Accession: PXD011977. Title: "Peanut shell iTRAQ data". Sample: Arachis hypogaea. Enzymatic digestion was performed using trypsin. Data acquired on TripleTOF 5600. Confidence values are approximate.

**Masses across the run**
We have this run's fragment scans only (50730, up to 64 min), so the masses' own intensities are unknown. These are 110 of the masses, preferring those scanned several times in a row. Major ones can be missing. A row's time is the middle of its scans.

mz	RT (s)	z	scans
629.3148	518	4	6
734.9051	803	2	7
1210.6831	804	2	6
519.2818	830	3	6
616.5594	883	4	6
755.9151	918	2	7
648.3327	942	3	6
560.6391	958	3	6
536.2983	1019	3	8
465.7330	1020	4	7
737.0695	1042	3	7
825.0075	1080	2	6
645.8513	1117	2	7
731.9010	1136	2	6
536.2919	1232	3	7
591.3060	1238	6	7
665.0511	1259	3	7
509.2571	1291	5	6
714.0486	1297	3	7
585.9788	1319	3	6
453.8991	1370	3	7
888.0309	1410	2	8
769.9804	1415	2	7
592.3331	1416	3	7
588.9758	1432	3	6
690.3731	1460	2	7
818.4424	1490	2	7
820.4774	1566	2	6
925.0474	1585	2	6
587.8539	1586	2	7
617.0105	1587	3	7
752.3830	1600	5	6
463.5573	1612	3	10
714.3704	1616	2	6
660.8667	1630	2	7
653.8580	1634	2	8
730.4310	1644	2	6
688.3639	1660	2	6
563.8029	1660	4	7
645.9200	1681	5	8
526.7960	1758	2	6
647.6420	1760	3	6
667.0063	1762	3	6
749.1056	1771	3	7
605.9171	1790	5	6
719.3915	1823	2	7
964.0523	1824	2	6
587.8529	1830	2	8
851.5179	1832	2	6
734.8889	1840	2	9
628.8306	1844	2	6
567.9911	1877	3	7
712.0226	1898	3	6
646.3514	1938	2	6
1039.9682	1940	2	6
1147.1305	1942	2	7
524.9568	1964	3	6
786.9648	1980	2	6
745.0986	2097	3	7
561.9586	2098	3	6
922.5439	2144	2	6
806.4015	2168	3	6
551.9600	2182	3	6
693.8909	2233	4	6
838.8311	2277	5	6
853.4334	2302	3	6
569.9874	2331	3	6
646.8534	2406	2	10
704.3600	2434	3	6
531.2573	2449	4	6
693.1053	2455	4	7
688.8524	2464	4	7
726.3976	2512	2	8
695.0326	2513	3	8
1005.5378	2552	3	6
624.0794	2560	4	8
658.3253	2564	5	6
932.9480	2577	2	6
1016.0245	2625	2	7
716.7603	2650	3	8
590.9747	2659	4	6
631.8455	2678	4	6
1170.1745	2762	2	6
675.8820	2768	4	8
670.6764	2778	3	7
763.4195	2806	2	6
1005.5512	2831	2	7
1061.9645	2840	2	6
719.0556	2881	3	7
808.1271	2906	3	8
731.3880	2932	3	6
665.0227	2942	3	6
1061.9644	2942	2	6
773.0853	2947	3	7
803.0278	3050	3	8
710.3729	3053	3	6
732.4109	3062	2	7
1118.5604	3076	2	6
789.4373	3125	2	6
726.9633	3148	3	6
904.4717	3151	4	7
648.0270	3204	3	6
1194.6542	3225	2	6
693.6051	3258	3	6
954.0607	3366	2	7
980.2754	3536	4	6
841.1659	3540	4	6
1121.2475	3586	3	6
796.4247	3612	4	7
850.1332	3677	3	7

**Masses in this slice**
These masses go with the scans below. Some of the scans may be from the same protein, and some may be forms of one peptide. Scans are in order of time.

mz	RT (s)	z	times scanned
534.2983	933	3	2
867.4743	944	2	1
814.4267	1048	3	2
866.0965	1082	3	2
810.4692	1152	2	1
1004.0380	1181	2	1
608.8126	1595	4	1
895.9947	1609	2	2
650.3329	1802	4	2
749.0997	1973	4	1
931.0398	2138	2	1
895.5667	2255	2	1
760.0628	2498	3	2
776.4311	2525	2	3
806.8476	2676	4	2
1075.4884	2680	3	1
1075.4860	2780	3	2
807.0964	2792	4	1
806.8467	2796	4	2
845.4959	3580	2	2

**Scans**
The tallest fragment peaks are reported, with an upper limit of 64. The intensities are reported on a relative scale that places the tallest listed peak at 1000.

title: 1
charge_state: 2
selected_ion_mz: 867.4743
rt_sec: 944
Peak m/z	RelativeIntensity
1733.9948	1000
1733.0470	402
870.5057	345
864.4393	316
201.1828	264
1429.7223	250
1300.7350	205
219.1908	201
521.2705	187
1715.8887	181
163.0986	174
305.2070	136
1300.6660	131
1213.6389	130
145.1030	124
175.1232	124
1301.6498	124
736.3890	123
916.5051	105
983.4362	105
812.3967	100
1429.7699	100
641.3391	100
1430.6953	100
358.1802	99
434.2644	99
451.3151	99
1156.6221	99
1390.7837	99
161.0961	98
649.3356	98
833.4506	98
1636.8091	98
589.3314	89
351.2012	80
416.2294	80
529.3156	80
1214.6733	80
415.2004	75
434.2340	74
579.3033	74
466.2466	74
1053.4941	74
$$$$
Best match: [iTRAQ8plex]-ESGASQPLASVVER (confident, 99%)
Assigned peaks:
| m/z | ion |
|---|---|
| 589.3314 | y5 |
| 870.5057 | y8 |
| 1156.6221 | y11 |
| 1213.6389 | y12 |
| 1300.6660 | y13 |
| 649.3356 | b4 |
| 736.3890 | b5 |
| 864.4393 | b6 |

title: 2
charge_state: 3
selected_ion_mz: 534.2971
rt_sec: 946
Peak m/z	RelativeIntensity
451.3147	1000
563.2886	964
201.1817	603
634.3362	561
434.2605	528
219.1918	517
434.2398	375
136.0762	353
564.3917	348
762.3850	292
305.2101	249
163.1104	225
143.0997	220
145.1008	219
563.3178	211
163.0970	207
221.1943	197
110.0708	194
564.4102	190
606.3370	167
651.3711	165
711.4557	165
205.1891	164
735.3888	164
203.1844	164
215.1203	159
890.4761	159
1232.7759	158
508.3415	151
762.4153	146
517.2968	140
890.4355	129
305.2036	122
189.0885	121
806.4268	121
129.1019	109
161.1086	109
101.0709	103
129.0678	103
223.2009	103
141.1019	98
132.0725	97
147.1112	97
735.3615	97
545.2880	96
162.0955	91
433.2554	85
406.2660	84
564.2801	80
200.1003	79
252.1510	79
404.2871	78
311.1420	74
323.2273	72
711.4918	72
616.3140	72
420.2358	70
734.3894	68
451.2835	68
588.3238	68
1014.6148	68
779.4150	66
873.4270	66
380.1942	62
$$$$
Best match: [iTRAQ8plex]-EEAQQFLK[iTRAQ8plex] (confident, 99%)
Assigned peaks:
| m/z | ion |
|---|---|
| 451.3147 | y1 |
| 564.4102 | y2 |
| 711.4557 | y3 |
| 434.2605 | b1 |
| 563.2886 | b2 |
| 634.3362 | b3 |
| 762.3850 | b4 |
| 890.4355 | b5 |
| 545.2880 | b2-H2O |
| 616.3140 | b3-H2O |
| 873.4270 | b5-NH3 |
| 406.2660 | a1 |
| 606.3370 | a3 |
| 734.3894 | a4 |
| 101.0709 | immonium Q |
| 305.2101 | whole tag |

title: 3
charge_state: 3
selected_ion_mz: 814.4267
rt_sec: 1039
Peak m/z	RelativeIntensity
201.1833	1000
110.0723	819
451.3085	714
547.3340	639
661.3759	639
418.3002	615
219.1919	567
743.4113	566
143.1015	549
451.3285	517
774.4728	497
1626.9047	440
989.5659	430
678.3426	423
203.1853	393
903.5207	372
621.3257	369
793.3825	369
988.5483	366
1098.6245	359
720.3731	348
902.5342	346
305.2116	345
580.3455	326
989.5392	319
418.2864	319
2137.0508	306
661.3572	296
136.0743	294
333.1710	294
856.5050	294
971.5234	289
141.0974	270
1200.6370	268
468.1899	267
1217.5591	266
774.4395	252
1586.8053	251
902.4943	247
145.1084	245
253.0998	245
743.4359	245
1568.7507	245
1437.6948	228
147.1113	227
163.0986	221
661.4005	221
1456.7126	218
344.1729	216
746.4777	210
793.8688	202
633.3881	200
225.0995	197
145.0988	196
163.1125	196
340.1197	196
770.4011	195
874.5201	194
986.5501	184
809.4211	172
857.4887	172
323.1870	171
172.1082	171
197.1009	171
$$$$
Best match: [iTRAQ8plex]-IENLQSHDNTEIYEK[iTRAQ8plex] (confident, 99%)
Assigned peaks:
| m/z | ion |
|---|---|
| 743.4359 | y3 |
| 856.5050 | y4 |
| 1200.6370 | y7 |
| 418.3002 | b1 |
| 547.3340 | b2 |
| 661.3759 | b3 |
| 774.4728 | b4 |
| 902.5342 | b5 |
| 989.5659 | b6 |
| 621.3257 | b8++ |
| 678.3426 | b9++ |
| 1456.7126 | b10 |
| 793.3825 | b11++ |
| 1568.7507 | b11-NH3 |
| 633.3881 | a3 |
| 110.0723 | immonium H |
| 136.0743 | immonium Y |
| 305.2116 | whole tag |

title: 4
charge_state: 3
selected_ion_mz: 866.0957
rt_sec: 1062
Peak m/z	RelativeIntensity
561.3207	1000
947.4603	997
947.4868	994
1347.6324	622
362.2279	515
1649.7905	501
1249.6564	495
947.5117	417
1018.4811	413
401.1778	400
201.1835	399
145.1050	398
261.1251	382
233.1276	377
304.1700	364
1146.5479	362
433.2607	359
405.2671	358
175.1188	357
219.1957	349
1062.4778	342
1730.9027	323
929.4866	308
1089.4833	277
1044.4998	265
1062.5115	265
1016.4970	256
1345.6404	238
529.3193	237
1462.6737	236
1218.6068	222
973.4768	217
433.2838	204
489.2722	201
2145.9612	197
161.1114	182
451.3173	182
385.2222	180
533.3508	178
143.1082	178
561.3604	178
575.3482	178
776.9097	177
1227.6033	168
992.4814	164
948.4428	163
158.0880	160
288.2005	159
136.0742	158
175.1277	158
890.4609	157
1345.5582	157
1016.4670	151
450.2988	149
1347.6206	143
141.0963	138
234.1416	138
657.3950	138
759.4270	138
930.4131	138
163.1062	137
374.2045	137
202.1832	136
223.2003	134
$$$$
Best match: [iTRAQ8plex]-GAQPYIAEDERN[Deamidated]GMGNVSNLR (fairly confident, 95%)
Assigned peaks:
| m/z | ion |
|---|---|
| 175.1188 | y1 |
| 288.2005 | y2 |
| 489.2722 | y4 |
| 890.4609 | y8 |
| 947.4603 | y9 |
| 1062.5115 | y10 |
| 1218.6068 | y11 |
| 1347.6324 | y12 |
| 1462.6737 | y13 |
| 1018.4811 | y18++ |
| 362.2279 | b1 |
| 561.3207 | b3 |
| 1249.6564 | b9 |
| 1649.7905 | b12 |
| 385.2222 | y3-NH3 |
| 1044.4998 | y10-H2O |
| 2145.9612 | y19-H2O |
| 1146.5479 | b19-NH3++ |
| 374.2045 | int(PYI) |
| 401.1778 | int(DER) |
| 136.0742 | immonium Y |

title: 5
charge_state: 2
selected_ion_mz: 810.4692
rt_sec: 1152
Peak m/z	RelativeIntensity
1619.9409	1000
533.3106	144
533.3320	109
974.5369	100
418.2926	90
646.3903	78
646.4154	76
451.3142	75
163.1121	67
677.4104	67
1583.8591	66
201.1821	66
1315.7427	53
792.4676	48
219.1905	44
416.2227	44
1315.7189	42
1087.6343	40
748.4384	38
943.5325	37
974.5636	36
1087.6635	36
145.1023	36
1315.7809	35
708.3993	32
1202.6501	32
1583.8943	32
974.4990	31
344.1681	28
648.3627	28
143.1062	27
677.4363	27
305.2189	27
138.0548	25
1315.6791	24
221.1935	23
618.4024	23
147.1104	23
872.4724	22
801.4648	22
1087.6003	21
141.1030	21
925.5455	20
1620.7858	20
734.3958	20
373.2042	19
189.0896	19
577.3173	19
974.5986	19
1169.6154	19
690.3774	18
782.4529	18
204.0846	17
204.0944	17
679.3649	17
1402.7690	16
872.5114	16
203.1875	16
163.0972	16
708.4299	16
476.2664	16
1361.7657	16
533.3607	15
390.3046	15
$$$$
Best match: [iTRAQ8plex]-LDLPEAPEK[iTRAQ8plex] (confident, 99%)
Assigned peaks:
| m/z | ion |
|---|---|
| 451.3142 | y1 |
| 677.4104 | y3 |
| 748.4384 | y4 |
| 974.5369 | y6 |
| 1087.6343 | y7 |
| 1202.6501 | y8 |
| 418.2926 | b1 |
| 533.3320 | b2 |
| 646.4154 | b3 |
| 872.5114 | b5 |
| 943.5325 | b6 |
| 1169.6154 | b8 |
| 925.5455 | b6-H2O |
| 390.3046 | a1 |
| 618.4024 | a3 |
| 801.4648 | precursor-H2O++ |
| 1619.9409 | precursor |

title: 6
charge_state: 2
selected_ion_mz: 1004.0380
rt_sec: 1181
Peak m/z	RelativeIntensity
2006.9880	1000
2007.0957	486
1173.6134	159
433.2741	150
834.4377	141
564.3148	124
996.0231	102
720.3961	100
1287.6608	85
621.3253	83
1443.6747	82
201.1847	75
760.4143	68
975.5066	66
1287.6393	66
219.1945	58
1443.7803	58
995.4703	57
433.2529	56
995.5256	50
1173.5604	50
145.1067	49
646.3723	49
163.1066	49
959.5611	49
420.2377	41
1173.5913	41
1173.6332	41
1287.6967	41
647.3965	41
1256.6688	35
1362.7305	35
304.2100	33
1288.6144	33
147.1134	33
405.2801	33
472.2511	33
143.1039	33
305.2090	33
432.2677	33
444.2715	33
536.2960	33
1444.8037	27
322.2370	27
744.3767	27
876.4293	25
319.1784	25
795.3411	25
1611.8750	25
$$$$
Best match: [iTRAQ8plex]-QMGVNPTSQNPNLFR (confident, 99%)
Assigned peaks:
| m/z | ion |
|---|---|
| 646.3723 | y5 |
| 760.4143 | y6 |
| 975.5066 | y8 |
| 1173.5913 | y10 |
| 1287.6393 | y11 |
| 433.2741 | b1 |
| 564.3148 | b2 |
| 621.3253 | b3 |
| 720.3961 | b4 |
| 834.4377 | b5 |
| 405.2801 | a1 |
| 995.5256 | precursor-NH3++ |
| 996.0231 | precursor-NH3++ 13C |

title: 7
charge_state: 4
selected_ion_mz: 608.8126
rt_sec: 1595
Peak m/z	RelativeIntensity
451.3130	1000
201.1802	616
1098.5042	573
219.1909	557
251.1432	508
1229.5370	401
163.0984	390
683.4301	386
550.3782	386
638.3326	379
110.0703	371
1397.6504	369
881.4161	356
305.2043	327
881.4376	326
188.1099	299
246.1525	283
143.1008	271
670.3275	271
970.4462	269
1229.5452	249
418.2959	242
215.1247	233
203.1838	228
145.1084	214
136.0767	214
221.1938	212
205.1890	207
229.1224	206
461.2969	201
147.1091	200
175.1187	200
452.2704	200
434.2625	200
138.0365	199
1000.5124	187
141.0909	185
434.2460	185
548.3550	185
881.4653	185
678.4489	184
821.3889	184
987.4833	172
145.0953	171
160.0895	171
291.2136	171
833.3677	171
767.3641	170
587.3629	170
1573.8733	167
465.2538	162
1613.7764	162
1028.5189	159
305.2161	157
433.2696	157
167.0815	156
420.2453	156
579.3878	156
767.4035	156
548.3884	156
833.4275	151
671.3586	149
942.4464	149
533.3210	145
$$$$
Best match: [iTRAQ8plex]-SYDYHQMPAPFIQVK[iTRAQ8plex] (confident, 99%)
Assigned peaks:
| m/z | ion |
|---|---|
| 451.3130 | y1 |
| 550.3782 | y2 |
| 670.3275 | b3 |
| 970.4462 | b5 |
| 1098.5042 | b6 |
| 1229.5452 | b7 |
| 942.4464 | a5 |
| 110.0703 | immonium H |
| 136.0767 | immonium Y |

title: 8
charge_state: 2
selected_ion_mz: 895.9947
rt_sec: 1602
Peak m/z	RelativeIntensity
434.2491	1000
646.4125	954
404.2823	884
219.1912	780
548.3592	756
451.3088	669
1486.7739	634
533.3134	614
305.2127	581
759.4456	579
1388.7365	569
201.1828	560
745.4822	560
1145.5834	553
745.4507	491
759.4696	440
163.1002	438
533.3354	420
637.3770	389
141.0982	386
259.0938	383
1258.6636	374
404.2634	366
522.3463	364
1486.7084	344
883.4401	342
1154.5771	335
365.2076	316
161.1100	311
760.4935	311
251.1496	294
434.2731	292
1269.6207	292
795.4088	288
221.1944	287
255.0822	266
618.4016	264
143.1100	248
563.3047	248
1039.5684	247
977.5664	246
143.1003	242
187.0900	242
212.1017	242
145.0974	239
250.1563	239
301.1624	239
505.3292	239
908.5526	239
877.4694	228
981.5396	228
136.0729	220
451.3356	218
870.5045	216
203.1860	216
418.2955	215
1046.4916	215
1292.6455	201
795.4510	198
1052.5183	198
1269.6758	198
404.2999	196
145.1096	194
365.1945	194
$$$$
Best match: [iTRAQ8plex]-EVIVYMDDAK[iTRAQ8plex] (confident, 99%)
Assigned peaks:
| m/z | ion |
|---|---|
| 451.3088 | y1 |
| 522.3463 | y2 |
| 637.3770 | y3 |
| 883.4401 | y5 |
| 1046.4916 | y6 |
| 1145.5834 | y7 |
| 1258.6636 | y8 |
| 434.2491 | b1 |
| 533.3134 | b2 |
| 646.4125 | b3 |
| 745.4822 | b4 |
| 908.5526 | b5 |
| 1039.5684 | b6 |
| 1154.5771 | b7 |
| 1269.6207 | b8 |
| 505.3292 | a2 |
| 618.4016 | a3 |
| 136.0729 | immonium Y |

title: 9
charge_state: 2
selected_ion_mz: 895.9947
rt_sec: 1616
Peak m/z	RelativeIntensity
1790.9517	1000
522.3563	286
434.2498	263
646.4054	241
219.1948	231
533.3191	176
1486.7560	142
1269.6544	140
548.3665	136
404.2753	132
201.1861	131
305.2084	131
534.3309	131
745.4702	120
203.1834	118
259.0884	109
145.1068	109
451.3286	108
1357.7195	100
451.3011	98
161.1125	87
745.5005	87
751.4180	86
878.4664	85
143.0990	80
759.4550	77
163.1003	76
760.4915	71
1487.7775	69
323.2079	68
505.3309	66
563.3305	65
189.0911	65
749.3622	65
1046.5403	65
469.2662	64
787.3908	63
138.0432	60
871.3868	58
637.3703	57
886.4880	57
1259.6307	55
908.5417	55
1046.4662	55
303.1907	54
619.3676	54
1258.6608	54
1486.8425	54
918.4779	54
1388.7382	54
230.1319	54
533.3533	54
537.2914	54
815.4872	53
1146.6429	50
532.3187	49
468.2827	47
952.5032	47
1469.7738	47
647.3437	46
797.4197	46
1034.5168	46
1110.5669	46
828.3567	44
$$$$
Same precursor as scan 8 and at about the same time. Recurring here: scan 8's b1, b2, b3, b4, b5, y2, y3 and y8.
Best match: [iTRAQ8plex]-EVIVYMDDAK[iTRAQ8plex] (confident, 99%)
Assigned peaks:
| m/z | ion |
|---|---|
| 522.3563 | y2 |
| 637.3703 | y3 |
| 1258.6608 | y8 |
| 1357.7195 | y9 |
| 434.2498 | b1 |
| 533.3191 | b2 |
| 646.4054 | b3 |
| 745.4702 | b4 |
| 908.5417 | b5 |
| 1269.6544 | b8 |
| 619.3676 | y3-H2O |
| 505.3309 | a2 |
| 305.2084 | whole tag |

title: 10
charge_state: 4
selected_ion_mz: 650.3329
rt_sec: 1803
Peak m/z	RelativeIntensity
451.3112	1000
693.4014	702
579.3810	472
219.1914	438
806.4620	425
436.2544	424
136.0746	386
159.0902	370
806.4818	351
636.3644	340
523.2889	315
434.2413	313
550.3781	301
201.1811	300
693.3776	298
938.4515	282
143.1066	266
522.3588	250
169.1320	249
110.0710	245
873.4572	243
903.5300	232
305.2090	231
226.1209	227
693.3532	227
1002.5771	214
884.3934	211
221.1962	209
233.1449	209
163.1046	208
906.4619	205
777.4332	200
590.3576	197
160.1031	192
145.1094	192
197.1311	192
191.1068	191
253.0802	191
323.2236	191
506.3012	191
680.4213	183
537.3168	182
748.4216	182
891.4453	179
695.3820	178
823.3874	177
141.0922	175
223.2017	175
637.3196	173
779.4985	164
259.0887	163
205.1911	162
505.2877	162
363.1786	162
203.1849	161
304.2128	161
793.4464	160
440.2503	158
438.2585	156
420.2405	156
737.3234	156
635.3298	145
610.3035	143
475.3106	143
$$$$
Best match: [iTRAQ8plex]-MSLGLPVAATVNC[Carbamidomethyl]ADNTGAK[iTRAQ8plex] (confident, 99%)
Assigned peaks:
| m/z | ion |
|---|---|
| 451.3112 | y1 |
| 522.3588 | y2 |
| 579.3810 | y3 |
| 680.4213 | y4 |
| 436.2544 | b1 |
| 523.2889 | b2 |
| 636.3644 | b3 |
| 693.4014 | b4 |
| 806.4818 | b5 |
| 903.5300 | b6 |
| 1002.5771 | b7 |
| 777.4332 | y5-NH3 |
| 440.2503 | int(PVAAT) |

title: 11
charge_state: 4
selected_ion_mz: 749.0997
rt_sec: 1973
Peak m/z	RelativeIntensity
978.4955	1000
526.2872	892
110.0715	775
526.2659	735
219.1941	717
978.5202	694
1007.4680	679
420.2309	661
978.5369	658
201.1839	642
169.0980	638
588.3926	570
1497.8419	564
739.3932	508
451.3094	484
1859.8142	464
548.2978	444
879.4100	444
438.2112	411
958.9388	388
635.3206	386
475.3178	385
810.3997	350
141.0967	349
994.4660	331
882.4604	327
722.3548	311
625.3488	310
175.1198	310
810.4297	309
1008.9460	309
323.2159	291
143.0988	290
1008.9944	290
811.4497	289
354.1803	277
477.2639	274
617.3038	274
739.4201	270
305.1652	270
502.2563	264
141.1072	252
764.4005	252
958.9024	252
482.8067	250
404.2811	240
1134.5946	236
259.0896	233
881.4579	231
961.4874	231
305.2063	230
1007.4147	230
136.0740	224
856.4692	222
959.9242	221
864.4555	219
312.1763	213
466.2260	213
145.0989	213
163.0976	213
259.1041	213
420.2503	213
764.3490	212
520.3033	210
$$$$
Best match: [iTRAQ8plex]-DGASEDQVSDLEHGDGVPAANVGFFR (confident, 99%)
Assigned peaks:
| m/z | ion |
|---|---|
| 175.1198 | y1 |
| 526.2872 | y4 |
| 625.3488 | y5 |
| 739.3932 | y6 |
| 810.4297 | y7 |
| 881.4579 | y8 |
| 978.5202 | y9 |
| 1134.5946 | y11 |
| 722.3548 | y14++ |
| 477.2639 | b2 |
| 548.2978 | b3 |
| 635.3206 | b4 |
| 879.4100 | b6 |
| 1007.4680 | b7 |
| 1859.8142 | b15 |
| 958.9388 | b16++ |
| 305.1652 | y2-NH3 |
| 961.4874 | y9-NH3 |
| 520.3033 | a3 |
| 354.1803 | int(PAAN) |
| 110.0715 | immonium H |

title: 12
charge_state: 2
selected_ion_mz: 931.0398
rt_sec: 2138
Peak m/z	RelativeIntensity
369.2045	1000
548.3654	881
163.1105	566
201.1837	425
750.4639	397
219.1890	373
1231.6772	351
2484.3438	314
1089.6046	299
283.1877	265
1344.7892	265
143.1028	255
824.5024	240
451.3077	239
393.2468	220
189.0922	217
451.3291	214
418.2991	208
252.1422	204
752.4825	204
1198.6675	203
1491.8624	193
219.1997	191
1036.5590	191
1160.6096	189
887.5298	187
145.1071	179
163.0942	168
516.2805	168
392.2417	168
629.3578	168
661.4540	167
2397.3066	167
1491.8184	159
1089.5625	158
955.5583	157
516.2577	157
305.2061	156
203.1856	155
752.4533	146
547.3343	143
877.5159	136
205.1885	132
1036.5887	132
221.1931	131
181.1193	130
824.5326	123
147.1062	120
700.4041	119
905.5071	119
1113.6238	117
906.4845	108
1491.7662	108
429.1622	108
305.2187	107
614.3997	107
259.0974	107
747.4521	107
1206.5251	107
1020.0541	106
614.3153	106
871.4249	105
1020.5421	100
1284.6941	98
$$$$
Best match: [iTRAQ8plex]-LESISAMPIYK[iTRAQ8plex] with an M+1 precursor (leaning, 75%)
Assigned peaks:
| m/z | ion |
|---|---|
| 824.5326 | y4 |
| 955.5583 | y5 |
| 1113.6238 | y7 |
| 418.2991 | b1 |
| 547.3343 | b2 |
| 747.4521 | b4 |
| 905.5071 | b6 |
| 1036.5590 | b7 |
| 887.5298 | b6-H2O |

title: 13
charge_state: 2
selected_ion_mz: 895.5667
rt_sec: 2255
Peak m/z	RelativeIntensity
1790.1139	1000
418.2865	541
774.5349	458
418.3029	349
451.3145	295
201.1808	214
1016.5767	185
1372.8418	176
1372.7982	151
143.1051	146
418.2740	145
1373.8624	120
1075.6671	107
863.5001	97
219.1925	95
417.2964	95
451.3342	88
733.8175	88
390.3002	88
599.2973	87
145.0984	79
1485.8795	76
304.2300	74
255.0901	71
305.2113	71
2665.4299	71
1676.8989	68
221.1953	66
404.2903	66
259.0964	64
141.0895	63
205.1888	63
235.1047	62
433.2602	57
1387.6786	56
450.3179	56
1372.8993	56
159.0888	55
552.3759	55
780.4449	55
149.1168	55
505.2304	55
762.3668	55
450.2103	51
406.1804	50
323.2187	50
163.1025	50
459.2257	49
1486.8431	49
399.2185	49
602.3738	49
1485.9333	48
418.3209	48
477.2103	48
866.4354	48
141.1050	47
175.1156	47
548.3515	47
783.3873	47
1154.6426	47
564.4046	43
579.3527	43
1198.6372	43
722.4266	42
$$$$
Best match: [iTRAQ8plex]-LPSISVDPLIK[iTRAQ8plex] (leaning, 80%)
Assigned peaks:
| m/z | ion |
|---|---|
| 451.3145 | y1 |
| 564.4046 | y2 |
| 774.5349 | y4 |
| 1075.6671 | y7 |
| 1372.8418 | y10 |
| 418.3029 | b1 |
| 602.3738 | b3 |
| 1016.5767 | b7 |
| 390.3002 | a1 |
| 1790.1139 | precursor |
| 305.2113 | whole tag |

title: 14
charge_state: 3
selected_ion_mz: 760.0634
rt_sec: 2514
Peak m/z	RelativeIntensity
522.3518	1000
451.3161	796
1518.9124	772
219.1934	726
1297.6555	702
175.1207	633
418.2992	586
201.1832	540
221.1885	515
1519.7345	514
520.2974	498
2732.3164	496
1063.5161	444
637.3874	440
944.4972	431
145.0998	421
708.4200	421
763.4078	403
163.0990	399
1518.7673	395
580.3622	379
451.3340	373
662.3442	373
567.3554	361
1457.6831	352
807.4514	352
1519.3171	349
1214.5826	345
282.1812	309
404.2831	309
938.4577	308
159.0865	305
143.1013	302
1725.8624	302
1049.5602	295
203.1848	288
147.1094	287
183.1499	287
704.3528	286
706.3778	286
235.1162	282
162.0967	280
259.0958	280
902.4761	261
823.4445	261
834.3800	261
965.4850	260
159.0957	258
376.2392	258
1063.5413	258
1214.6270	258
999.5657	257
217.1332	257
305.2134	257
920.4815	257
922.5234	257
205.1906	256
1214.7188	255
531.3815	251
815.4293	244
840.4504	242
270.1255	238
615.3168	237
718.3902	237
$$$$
Best match: [iTRAQ8plex]-SQVTSMFGAEDLWAK[iTRAQ8plex] (fairly confident, 90%)
Assigned peaks:
| m/z | ion |
|---|---|
| 451.3161 | y1 |
| 522.3518 | y2 |
| 520.2974 | b2 |
| 807.4514 | b5 |
| 1457.6831 | b11 |
| 662.3442 | y9-NH3++ |
| 920.4815 | b6-H2O |
| 305.2134 | whole tag |

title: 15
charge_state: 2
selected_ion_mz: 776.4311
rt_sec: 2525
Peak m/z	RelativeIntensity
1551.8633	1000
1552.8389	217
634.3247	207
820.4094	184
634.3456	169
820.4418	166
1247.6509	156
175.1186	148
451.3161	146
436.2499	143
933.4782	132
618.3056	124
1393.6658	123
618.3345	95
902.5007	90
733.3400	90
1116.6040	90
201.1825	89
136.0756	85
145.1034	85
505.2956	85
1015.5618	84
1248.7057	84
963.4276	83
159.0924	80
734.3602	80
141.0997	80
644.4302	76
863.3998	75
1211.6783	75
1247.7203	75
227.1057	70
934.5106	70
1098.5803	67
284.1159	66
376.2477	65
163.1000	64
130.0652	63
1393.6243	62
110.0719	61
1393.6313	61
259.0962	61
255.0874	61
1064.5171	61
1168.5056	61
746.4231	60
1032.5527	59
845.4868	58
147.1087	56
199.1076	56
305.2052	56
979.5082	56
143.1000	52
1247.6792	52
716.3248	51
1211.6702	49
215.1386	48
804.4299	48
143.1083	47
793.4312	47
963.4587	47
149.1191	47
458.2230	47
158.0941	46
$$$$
Best match: [iTRAQ8plex]-MTLEEALTLAR (fairly confident, 90%)
Assigned peaks:
| m/z | ion |
|---|---|
| 175.1186 | y1 |
| 902.5007 | y8 |
| 1015.5618 | y9 |
| 1116.6040 | y10 |
| 436.2499 | b1 |
| 979.5082 | b6 |
| 158.0941 | y1-NH3 |
| 1551.8633 | precursor |

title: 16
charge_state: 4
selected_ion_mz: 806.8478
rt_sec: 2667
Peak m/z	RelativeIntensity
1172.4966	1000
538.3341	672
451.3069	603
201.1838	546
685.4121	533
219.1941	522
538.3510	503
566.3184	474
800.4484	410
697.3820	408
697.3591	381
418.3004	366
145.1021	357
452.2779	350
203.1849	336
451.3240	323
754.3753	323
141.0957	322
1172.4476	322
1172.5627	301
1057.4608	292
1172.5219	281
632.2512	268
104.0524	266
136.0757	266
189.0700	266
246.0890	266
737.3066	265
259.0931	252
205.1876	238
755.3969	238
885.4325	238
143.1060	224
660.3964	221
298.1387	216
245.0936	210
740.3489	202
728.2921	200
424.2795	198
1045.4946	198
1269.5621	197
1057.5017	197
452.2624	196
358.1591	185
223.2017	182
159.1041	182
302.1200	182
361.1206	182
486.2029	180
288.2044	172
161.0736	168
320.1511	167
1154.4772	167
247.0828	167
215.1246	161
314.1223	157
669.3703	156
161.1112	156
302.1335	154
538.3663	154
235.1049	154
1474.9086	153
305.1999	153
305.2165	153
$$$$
Best match: [iTRAQ8plex]-FGGMGMGDDPM[Oxidation]GAMGAMGGMGGMDFSK[iTRAQ8plex] (tentative, 55%) / [iTRAQ8plex]-FGGMGMGDDPMGAMGAMGGM[Oxidation]GGMDFSK[iTRAQ8plex] (doubtful, 10%) / [iTRAQ8plex]-FGGMGMGDDPMGAMGAM[Oxidation]GGMGGMDFSK[iTRAQ8plex] (doubtful, 10%) / [iTRAQ8plex]-FGGMGMGDDPMGAM[Oxidation]GAMGGMGGMDFSK[iTRAQ8plex] (doubtful, 5%)
Positional isomers that this scan does not fully resolve.
Assigned peaks (best match):
| m/z | ion |
|---|---|
| 451.3240 | y1 |
| 538.3510 | y2 |
| 685.4121 | y3 |
| 800.4484 | y4 |
| 452.2779 | b1 |
| 566.3184 | b3 |
| 697.3591 | b4 |
| 754.3753 | b5 |
| 885.4325 | b6 |
| 1057.4608 | b8 |
| 1172.4966 | b9 |
| 1269.5621 | b10 |
| 1154.4772 | b9-H2O |
| 424.2795 | a1 |
| 538.3341 | a3 |
| 669.3703 | a4 |
| 246.0890 | int(GGM) |
| 104.0524 | immonium M |

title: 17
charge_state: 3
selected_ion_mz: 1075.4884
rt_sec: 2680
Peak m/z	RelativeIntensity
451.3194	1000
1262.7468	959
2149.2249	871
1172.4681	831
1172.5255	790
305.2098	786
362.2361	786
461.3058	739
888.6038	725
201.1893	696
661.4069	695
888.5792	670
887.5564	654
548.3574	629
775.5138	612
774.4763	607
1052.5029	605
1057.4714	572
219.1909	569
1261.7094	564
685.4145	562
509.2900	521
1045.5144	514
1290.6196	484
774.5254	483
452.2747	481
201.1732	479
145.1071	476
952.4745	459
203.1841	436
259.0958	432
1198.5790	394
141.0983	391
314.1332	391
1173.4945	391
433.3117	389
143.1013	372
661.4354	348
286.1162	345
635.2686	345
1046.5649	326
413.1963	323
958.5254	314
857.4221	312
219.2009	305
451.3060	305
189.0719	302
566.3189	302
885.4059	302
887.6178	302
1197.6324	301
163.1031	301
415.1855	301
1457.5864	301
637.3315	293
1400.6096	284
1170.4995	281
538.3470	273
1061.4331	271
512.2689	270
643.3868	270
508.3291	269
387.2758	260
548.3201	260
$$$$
Best match: [iTRAQ8plex]-FGGMGMGDDPMGAM[Oxidation]GAMGGMGGMDFSK[iTRAQ8plex] (tentative, 45%) / [iTRAQ8plex]-FGGMGMGDDPMGAMGAM[Oxidation]GGMGGMDFSK[iTRAQ8plex] (doubtful, 35%) / [iTRAQ8plex]-FGGMGMGDDPM[Oxidation]GAMGAMGGMGGMDFSK[iTRAQ8plex] (doubtful, 5%)
Positional isomers that this scan does not fully resolve.
Assigned peaks (best match):
| m/z | ion |
|---|---|
| 451.3194 | y1 |
| 538.3470 | y2 |
| 685.4145 | y3 |
| 1045.5144 | y7 |
| 1290.6196 | y10 |
| 1170.4995 | y21++ |
| 452.2747 | b1 |
| 566.3189 | b3 |
| 1057.4714 | b8 |
| 1400.6096 | b11 |
| 548.3201 | b3-H2O |
| 305.2098 | whole tag |

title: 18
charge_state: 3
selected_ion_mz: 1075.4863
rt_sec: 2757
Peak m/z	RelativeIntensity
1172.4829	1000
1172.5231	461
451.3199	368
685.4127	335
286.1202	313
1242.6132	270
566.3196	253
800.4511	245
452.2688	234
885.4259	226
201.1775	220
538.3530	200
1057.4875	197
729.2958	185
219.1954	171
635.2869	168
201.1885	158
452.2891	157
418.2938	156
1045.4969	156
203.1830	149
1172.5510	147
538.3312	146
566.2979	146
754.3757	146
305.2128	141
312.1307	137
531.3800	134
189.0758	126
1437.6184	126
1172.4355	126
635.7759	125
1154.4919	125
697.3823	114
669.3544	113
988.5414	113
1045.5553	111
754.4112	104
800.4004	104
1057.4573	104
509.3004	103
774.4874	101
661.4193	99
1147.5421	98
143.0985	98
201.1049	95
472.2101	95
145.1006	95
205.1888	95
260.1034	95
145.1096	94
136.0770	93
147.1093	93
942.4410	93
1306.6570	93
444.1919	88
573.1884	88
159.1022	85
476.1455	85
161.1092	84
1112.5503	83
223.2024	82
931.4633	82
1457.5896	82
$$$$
Best match: [iTRAQ8plex]-FGGMGMGDDPMGAMGAMGGM[Oxidation]GGMDFSK[iTRAQ8plex] (doubtful, 35%) / [iTRAQ8plex]-FGGMGMGDDPMGAMGAMGGMGGM[Oxidation]DFSK[iTRAQ8plex] (doubtful, 25%) / [iTRAQ8plex]-FGGMGMGDDPMGAMGAM[Oxidation]GGMGGMDFSK[iTRAQ8plex] (doubtful, 20%) / [iTRAQ8plex]-FGGMGMGDDPMGAM[Oxidation]GAMGGMGGMDFSK[iTRAQ8plex] (doubtful, 15%)
Positional isomers that this scan does not fully resolve.
Assigned peaks (best match):
| m/z | ion |
|---|---|
| 451.3199 | y1 |
| 538.3530 | y2 |
| 685.4127 | y3 |
| 800.4511 | y4 |
| 452.2891 | b1 |
| 509.3004 | b2 |
| 566.3196 | b3 |
| 754.3757 | b5 |
| 885.4259 | b6 |
| 942.4410 | b7 |
| 1057.4875 | b8 |
| 1172.4829 | b9 |
| 1457.5896 | b12 |
| 1154.4919 | b9-H2O |
| 538.3312 | a3 |
| 260.1034 | int(MGA) |
| 286.1202 | int(PMG) |
| 305.2128 | whole tag |

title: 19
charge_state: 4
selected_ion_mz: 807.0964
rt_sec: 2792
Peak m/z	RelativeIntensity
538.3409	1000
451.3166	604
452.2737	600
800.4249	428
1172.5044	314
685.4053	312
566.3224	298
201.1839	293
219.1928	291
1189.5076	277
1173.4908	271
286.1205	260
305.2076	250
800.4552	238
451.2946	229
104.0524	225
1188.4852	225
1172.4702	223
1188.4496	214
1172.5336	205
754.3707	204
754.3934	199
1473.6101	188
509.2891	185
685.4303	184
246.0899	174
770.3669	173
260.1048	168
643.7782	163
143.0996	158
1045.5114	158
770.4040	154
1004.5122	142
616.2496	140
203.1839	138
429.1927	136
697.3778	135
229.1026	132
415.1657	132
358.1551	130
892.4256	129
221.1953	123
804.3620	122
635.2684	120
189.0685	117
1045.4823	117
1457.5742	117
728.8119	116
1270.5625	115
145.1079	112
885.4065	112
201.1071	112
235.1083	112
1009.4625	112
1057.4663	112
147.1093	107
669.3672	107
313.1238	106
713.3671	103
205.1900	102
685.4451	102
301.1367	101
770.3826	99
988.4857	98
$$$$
Best match: [iTRAQ8plex]-FGGMGMGDDPM[Oxidation]GAMGAMGGMGGMDFSK[iTRAQ8plex] with an M+1 precursor (doubtful, 30%) / [iTRAQ8plex]-FGGM[Oxidation]GMGDDPMGAMGAMGGMGGMDFSK[iTRAQ8plex] with an M+1 precursor (doubtful, 20%) / [iTRAQ8plex]-FGGMGMGDDPMGAMGAMGGM[Oxidation]GGMDFSK[iTRAQ8plex] with an M+1 precursor (doubtful, 10%) / [iTRAQ8plex]-FGGMGMGDDPMGAMGAM[Oxidation]GGMGGMDFSK[iTRAQ8plex] with an M+1 precursor (doubtful, 10%)
Positional isomers that this scan does not fully resolve.
Assigned peaks (best match):
| m/z | ion |
|---|---|
| 451.3166 | y1 |
| 538.3409 | y2 |
| 685.4303 | y3 |
| 800.4552 | y4 |
| 1045.5114 | y7 |
| 452.2737 | b1 |
| 566.3224 | b3 |
| 697.3778 | b4 |
| 754.3934 | b5 |
| 1057.4663 | b8 |
| 1172.5044 | b9 |
| 1473.6101 | b12 |
| 669.3672 | a4 |
| 246.0899 | int(GGM) |
| 260.1048 | int(GAM) |
| 104.0524 | immonium M |

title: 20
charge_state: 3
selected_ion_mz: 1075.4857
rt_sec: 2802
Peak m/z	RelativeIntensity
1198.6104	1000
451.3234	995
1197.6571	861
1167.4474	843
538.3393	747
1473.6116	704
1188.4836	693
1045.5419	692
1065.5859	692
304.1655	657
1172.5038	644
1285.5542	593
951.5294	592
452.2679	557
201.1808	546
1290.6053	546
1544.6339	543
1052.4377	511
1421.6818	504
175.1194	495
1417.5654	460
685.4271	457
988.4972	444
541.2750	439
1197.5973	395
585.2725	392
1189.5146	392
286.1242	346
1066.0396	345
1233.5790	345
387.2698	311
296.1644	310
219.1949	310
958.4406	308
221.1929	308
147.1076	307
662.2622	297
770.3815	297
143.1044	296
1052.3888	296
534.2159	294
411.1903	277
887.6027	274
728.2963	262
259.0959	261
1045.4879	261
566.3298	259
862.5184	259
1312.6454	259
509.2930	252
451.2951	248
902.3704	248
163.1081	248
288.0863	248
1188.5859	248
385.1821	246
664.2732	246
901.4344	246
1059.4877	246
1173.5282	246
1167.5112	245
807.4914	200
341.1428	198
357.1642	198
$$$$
Best match: [iTRAQ8plex]-FGGM[Oxidation]GMGDDPMGAMGAMGGMGGMDFSK[iTRAQ8plex] (confident, 98%)
Assigned peaks:
| m/z | ion |
|---|---|
| 451.3234 | y1 |
| 685.4271 | y3 |
| 988.4972 | y6 |
| 1045.5419 | y7 |
| 1233.5790 | y9 |
| 1290.6053 | y10 |
| 509.2930 | b2 |
| 566.3298 | b3 |
| 770.3815 | b5 |
| 901.4344 | b6 |
| 958.4406 | b7 |
| 1188.4836 | b9 |
| 1285.5542 | b10 |
| 1473.6116 | b12 |
| 1544.6339 | b13 |
| 538.3393 | a3 |
| 286.1242 | int(PMG) |

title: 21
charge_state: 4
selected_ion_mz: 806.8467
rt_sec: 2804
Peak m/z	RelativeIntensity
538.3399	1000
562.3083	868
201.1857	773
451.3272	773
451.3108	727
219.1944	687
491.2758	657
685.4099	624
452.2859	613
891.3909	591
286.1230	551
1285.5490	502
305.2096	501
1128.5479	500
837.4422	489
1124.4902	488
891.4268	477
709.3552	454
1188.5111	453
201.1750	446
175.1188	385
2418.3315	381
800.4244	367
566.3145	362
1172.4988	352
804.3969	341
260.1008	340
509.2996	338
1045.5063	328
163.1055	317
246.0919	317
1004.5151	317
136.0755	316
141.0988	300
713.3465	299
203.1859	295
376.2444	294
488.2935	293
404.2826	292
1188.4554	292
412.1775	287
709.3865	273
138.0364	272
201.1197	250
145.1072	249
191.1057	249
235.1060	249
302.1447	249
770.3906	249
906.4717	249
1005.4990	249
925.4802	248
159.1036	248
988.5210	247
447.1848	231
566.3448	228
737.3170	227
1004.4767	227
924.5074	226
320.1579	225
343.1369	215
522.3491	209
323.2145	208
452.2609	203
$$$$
Best match: [iTRAQ8plex]-FGGMGMGDDPM[Oxidation]GAMGAMGGMGGMDFSK[iTRAQ8plex] (doubtful, 35%) / [iTRAQ8plex]-FGGMGMGDDPMGAMGAMGGM[Oxidation]GGMDFSK[iTRAQ8plex] (doubtful, 15%) / [iTRAQ8plex]-FGGM[Oxidation]GMGDDPMGAMGAMGGMGGMDFSK[iTRAQ8plex] (doubtful, 15%) / [iTRAQ8plex]-FGGMGMGDDPMGAMGAM[Oxidation]GGMGGMDFSK[iTRAQ8plex] (doubtful, 10%)
Positional isomers that this scan does not fully resolve.
Assigned peaks (best match):
| m/z | ion |
|---|---|
| 451.3108 | y1 |
| 538.3399 | y2 |
| 685.4099 | y3 |
| 800.4244 | y4 |
| 988.5210 | y6 |
| 1045.5063 | y7 |
| 452.2859 | b1 |
| 509.2996 | b2 |
| 566.3145 | b3 |
| 1172.4988 | b9 |
| 305.2096 | whole tag |

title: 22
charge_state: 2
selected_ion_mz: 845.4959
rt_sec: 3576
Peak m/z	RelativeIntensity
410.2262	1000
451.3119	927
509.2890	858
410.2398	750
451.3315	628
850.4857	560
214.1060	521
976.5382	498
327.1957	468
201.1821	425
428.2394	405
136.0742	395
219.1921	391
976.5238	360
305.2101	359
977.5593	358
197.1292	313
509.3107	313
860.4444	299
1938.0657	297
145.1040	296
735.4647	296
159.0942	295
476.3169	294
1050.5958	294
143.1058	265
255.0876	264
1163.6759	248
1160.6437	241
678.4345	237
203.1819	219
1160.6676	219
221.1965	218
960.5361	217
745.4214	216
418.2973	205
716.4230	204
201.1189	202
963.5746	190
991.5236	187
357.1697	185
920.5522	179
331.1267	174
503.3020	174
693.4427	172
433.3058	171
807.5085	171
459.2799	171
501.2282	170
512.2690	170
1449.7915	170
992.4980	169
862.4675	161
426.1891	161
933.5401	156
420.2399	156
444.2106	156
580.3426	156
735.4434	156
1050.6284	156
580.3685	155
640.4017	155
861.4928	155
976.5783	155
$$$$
Best match: [iTRAQ8plex]-LPDPSTPNLK[iTRAQ8plex] (tentative, 60%)
Assigned peaks:
| m/z | ion |
|---|---|
| 451.3119 | y1 |
| 678.4345 | y3 |
| 963.5746 | y6 |
| 418.2973 | b1 |
| 433.3058 | y1-H2O |
| 305.2101 | whole tag |

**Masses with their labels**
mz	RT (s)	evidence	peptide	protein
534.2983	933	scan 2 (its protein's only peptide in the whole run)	[iTRAQ8plex]-EEAQQFLK[iTRAQ8plex]	Maf-like protein (A0A445DLB3) (rests on one peptide)
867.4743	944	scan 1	[iTRAQ8plex]-ESGASQPLASVVER	CCR4-NOT transcription complex subunit (A0A445ADI1)
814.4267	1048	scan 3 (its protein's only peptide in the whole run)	[iTRAQ8plex]-IENLQSHDNTEIYEK[iTRAQ8plex]	IBB domain-containing protein (A0A445BKU3) (rests on one peptide)
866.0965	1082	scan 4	[iTRAQ8plex]-GAQPYIAEDERN[Deamidated]GMGNVSNLR	AP-4 complex subunit epsilon (A0A444WV44)
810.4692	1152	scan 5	[iTRAQ8plex]-LDLPEAPEK[iTRAQ8plex]	Dolichyl-diphosphooligosaccharide--protein glycosyltransferase subunit 2 (A0A445EFV7)
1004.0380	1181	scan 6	[iTRAQ8plex]-QMGVNPTSQNPNLFR	AP-4 complex subunit epsilon (A0A444WV44)
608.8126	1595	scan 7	[iTRAQ8plex]-SYDYHQMPAPFIQVK[iTRAQ8plex]	AP-4 complex subunit epsilon (A0A444WV44)
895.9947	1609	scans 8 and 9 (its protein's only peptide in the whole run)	[iTRAQ8plex]-EVIVYMDDAK[iTRAQ8plex]	Nucleoporin autopeptidase (A0A444Z1T3) (rests on one peptide)
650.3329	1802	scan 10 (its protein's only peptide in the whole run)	[iTRAQ8plex]-MSLGLPVAATVNC[Carbamidomethyl]ADNTGAK[iTRAQ8plex]	60S ribosomal protein L23 (A0A445AFG1) (rests on one peptide)
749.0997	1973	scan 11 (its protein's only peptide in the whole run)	[iTRAQ8plex]-DGASEDQVSDLEHGDGVPAANVGFFR	ABC transporter B family member (A0A445AZ78) (rests on one peptide)
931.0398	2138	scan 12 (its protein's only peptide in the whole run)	[iTRAQ8plex]-LESISAMPIYK[iTRAQ8plex] with an M+1 precursor (uncertain)	Nucleoporin autopeptidase (A0A444Z1T3), if the peptide is right (rests on one peptide)
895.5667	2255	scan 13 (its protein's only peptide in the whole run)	[iTRAQ8plex]-LPSISVDPLIK[iTRAQ8plex] (uncertain)	Hydroxyproline O-arabinosyltransferase-like domain-containing protein (A0A444YV49), if the peptide is right (rests on one peptide)
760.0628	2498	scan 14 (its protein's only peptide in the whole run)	[iTRAQ8plex]-SQVTSMFGAEDLWAK[iTRAQ8plex]	Uncharacterized protein (A0A445A2W7) (rests on one peptide)
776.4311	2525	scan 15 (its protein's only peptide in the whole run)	[iTRAQ8plex]-MTLEEALTLAR	phosphoenolpyruvate carboxylase (A0A445BCL2) (rests on one peptide)
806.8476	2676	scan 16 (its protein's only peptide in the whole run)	[iTRAQ8plex]-FGGMGMGDDPM[Oxidation]GAMGAMGGMGGMDFSK[iTRAQ8plex] (uncertain)	Co-chaperone protein p23 (A0A445CMF2), if the peptide is right (rests on one peptide)
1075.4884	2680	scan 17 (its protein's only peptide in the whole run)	[iTRAQ8plex]-FGGMGMGDDPMGAM[Oxidation]GAMGGMGGMDFSK[iTRAQ8plex] (site uncertain)	Co-chaperone protein p23 (A0A445CMF2) (rests on one peptide)
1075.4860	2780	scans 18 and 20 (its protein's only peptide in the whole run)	[iTRAQ8plex]-FGGM[Oxidation]GMGDDPMGAMGAMGGMGGMDFSK[iTRAQ8plex]	Co-chaperone protein p23 (A0A445CMF2) (rests on one peptide)
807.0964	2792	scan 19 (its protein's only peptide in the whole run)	[iTRAQ8plex]-FGGMGMGDDPM[Oxidation]GAMGAMGGMGGMDFSK[iTRAQ8plex] with an M+1 precursor (only a guess)	Co-chaperone protein p23 (A0A445CMF2), if the peptide is right (rests on one peptide)
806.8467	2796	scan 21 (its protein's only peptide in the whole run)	[iTRAQ8plex]-FGGMGMGDDPM[Oxidation]GAMGAMGGMGGMDFSK[iTRAQ8plex] (only a guess)	Co-chaperone protein p23 (A0A445CMF2), if the peptide is right (rests on one peptide)
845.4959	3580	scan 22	[iTRAQ8plex]-LPDPSTPNLK[iTRAQ8plex] (uncertain)	CCR4-NOT transcription complex subunit (A0A445ADI1), if the peptide is right

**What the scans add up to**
- Scans 4, 6 and 7: 3 peptides of AP-4 complex subunit epsilon (Ahy_Scaffold1g107287, A0A444WV44). These scans cover residues 251-265, 649-669 and 955-969 of its 973 residues.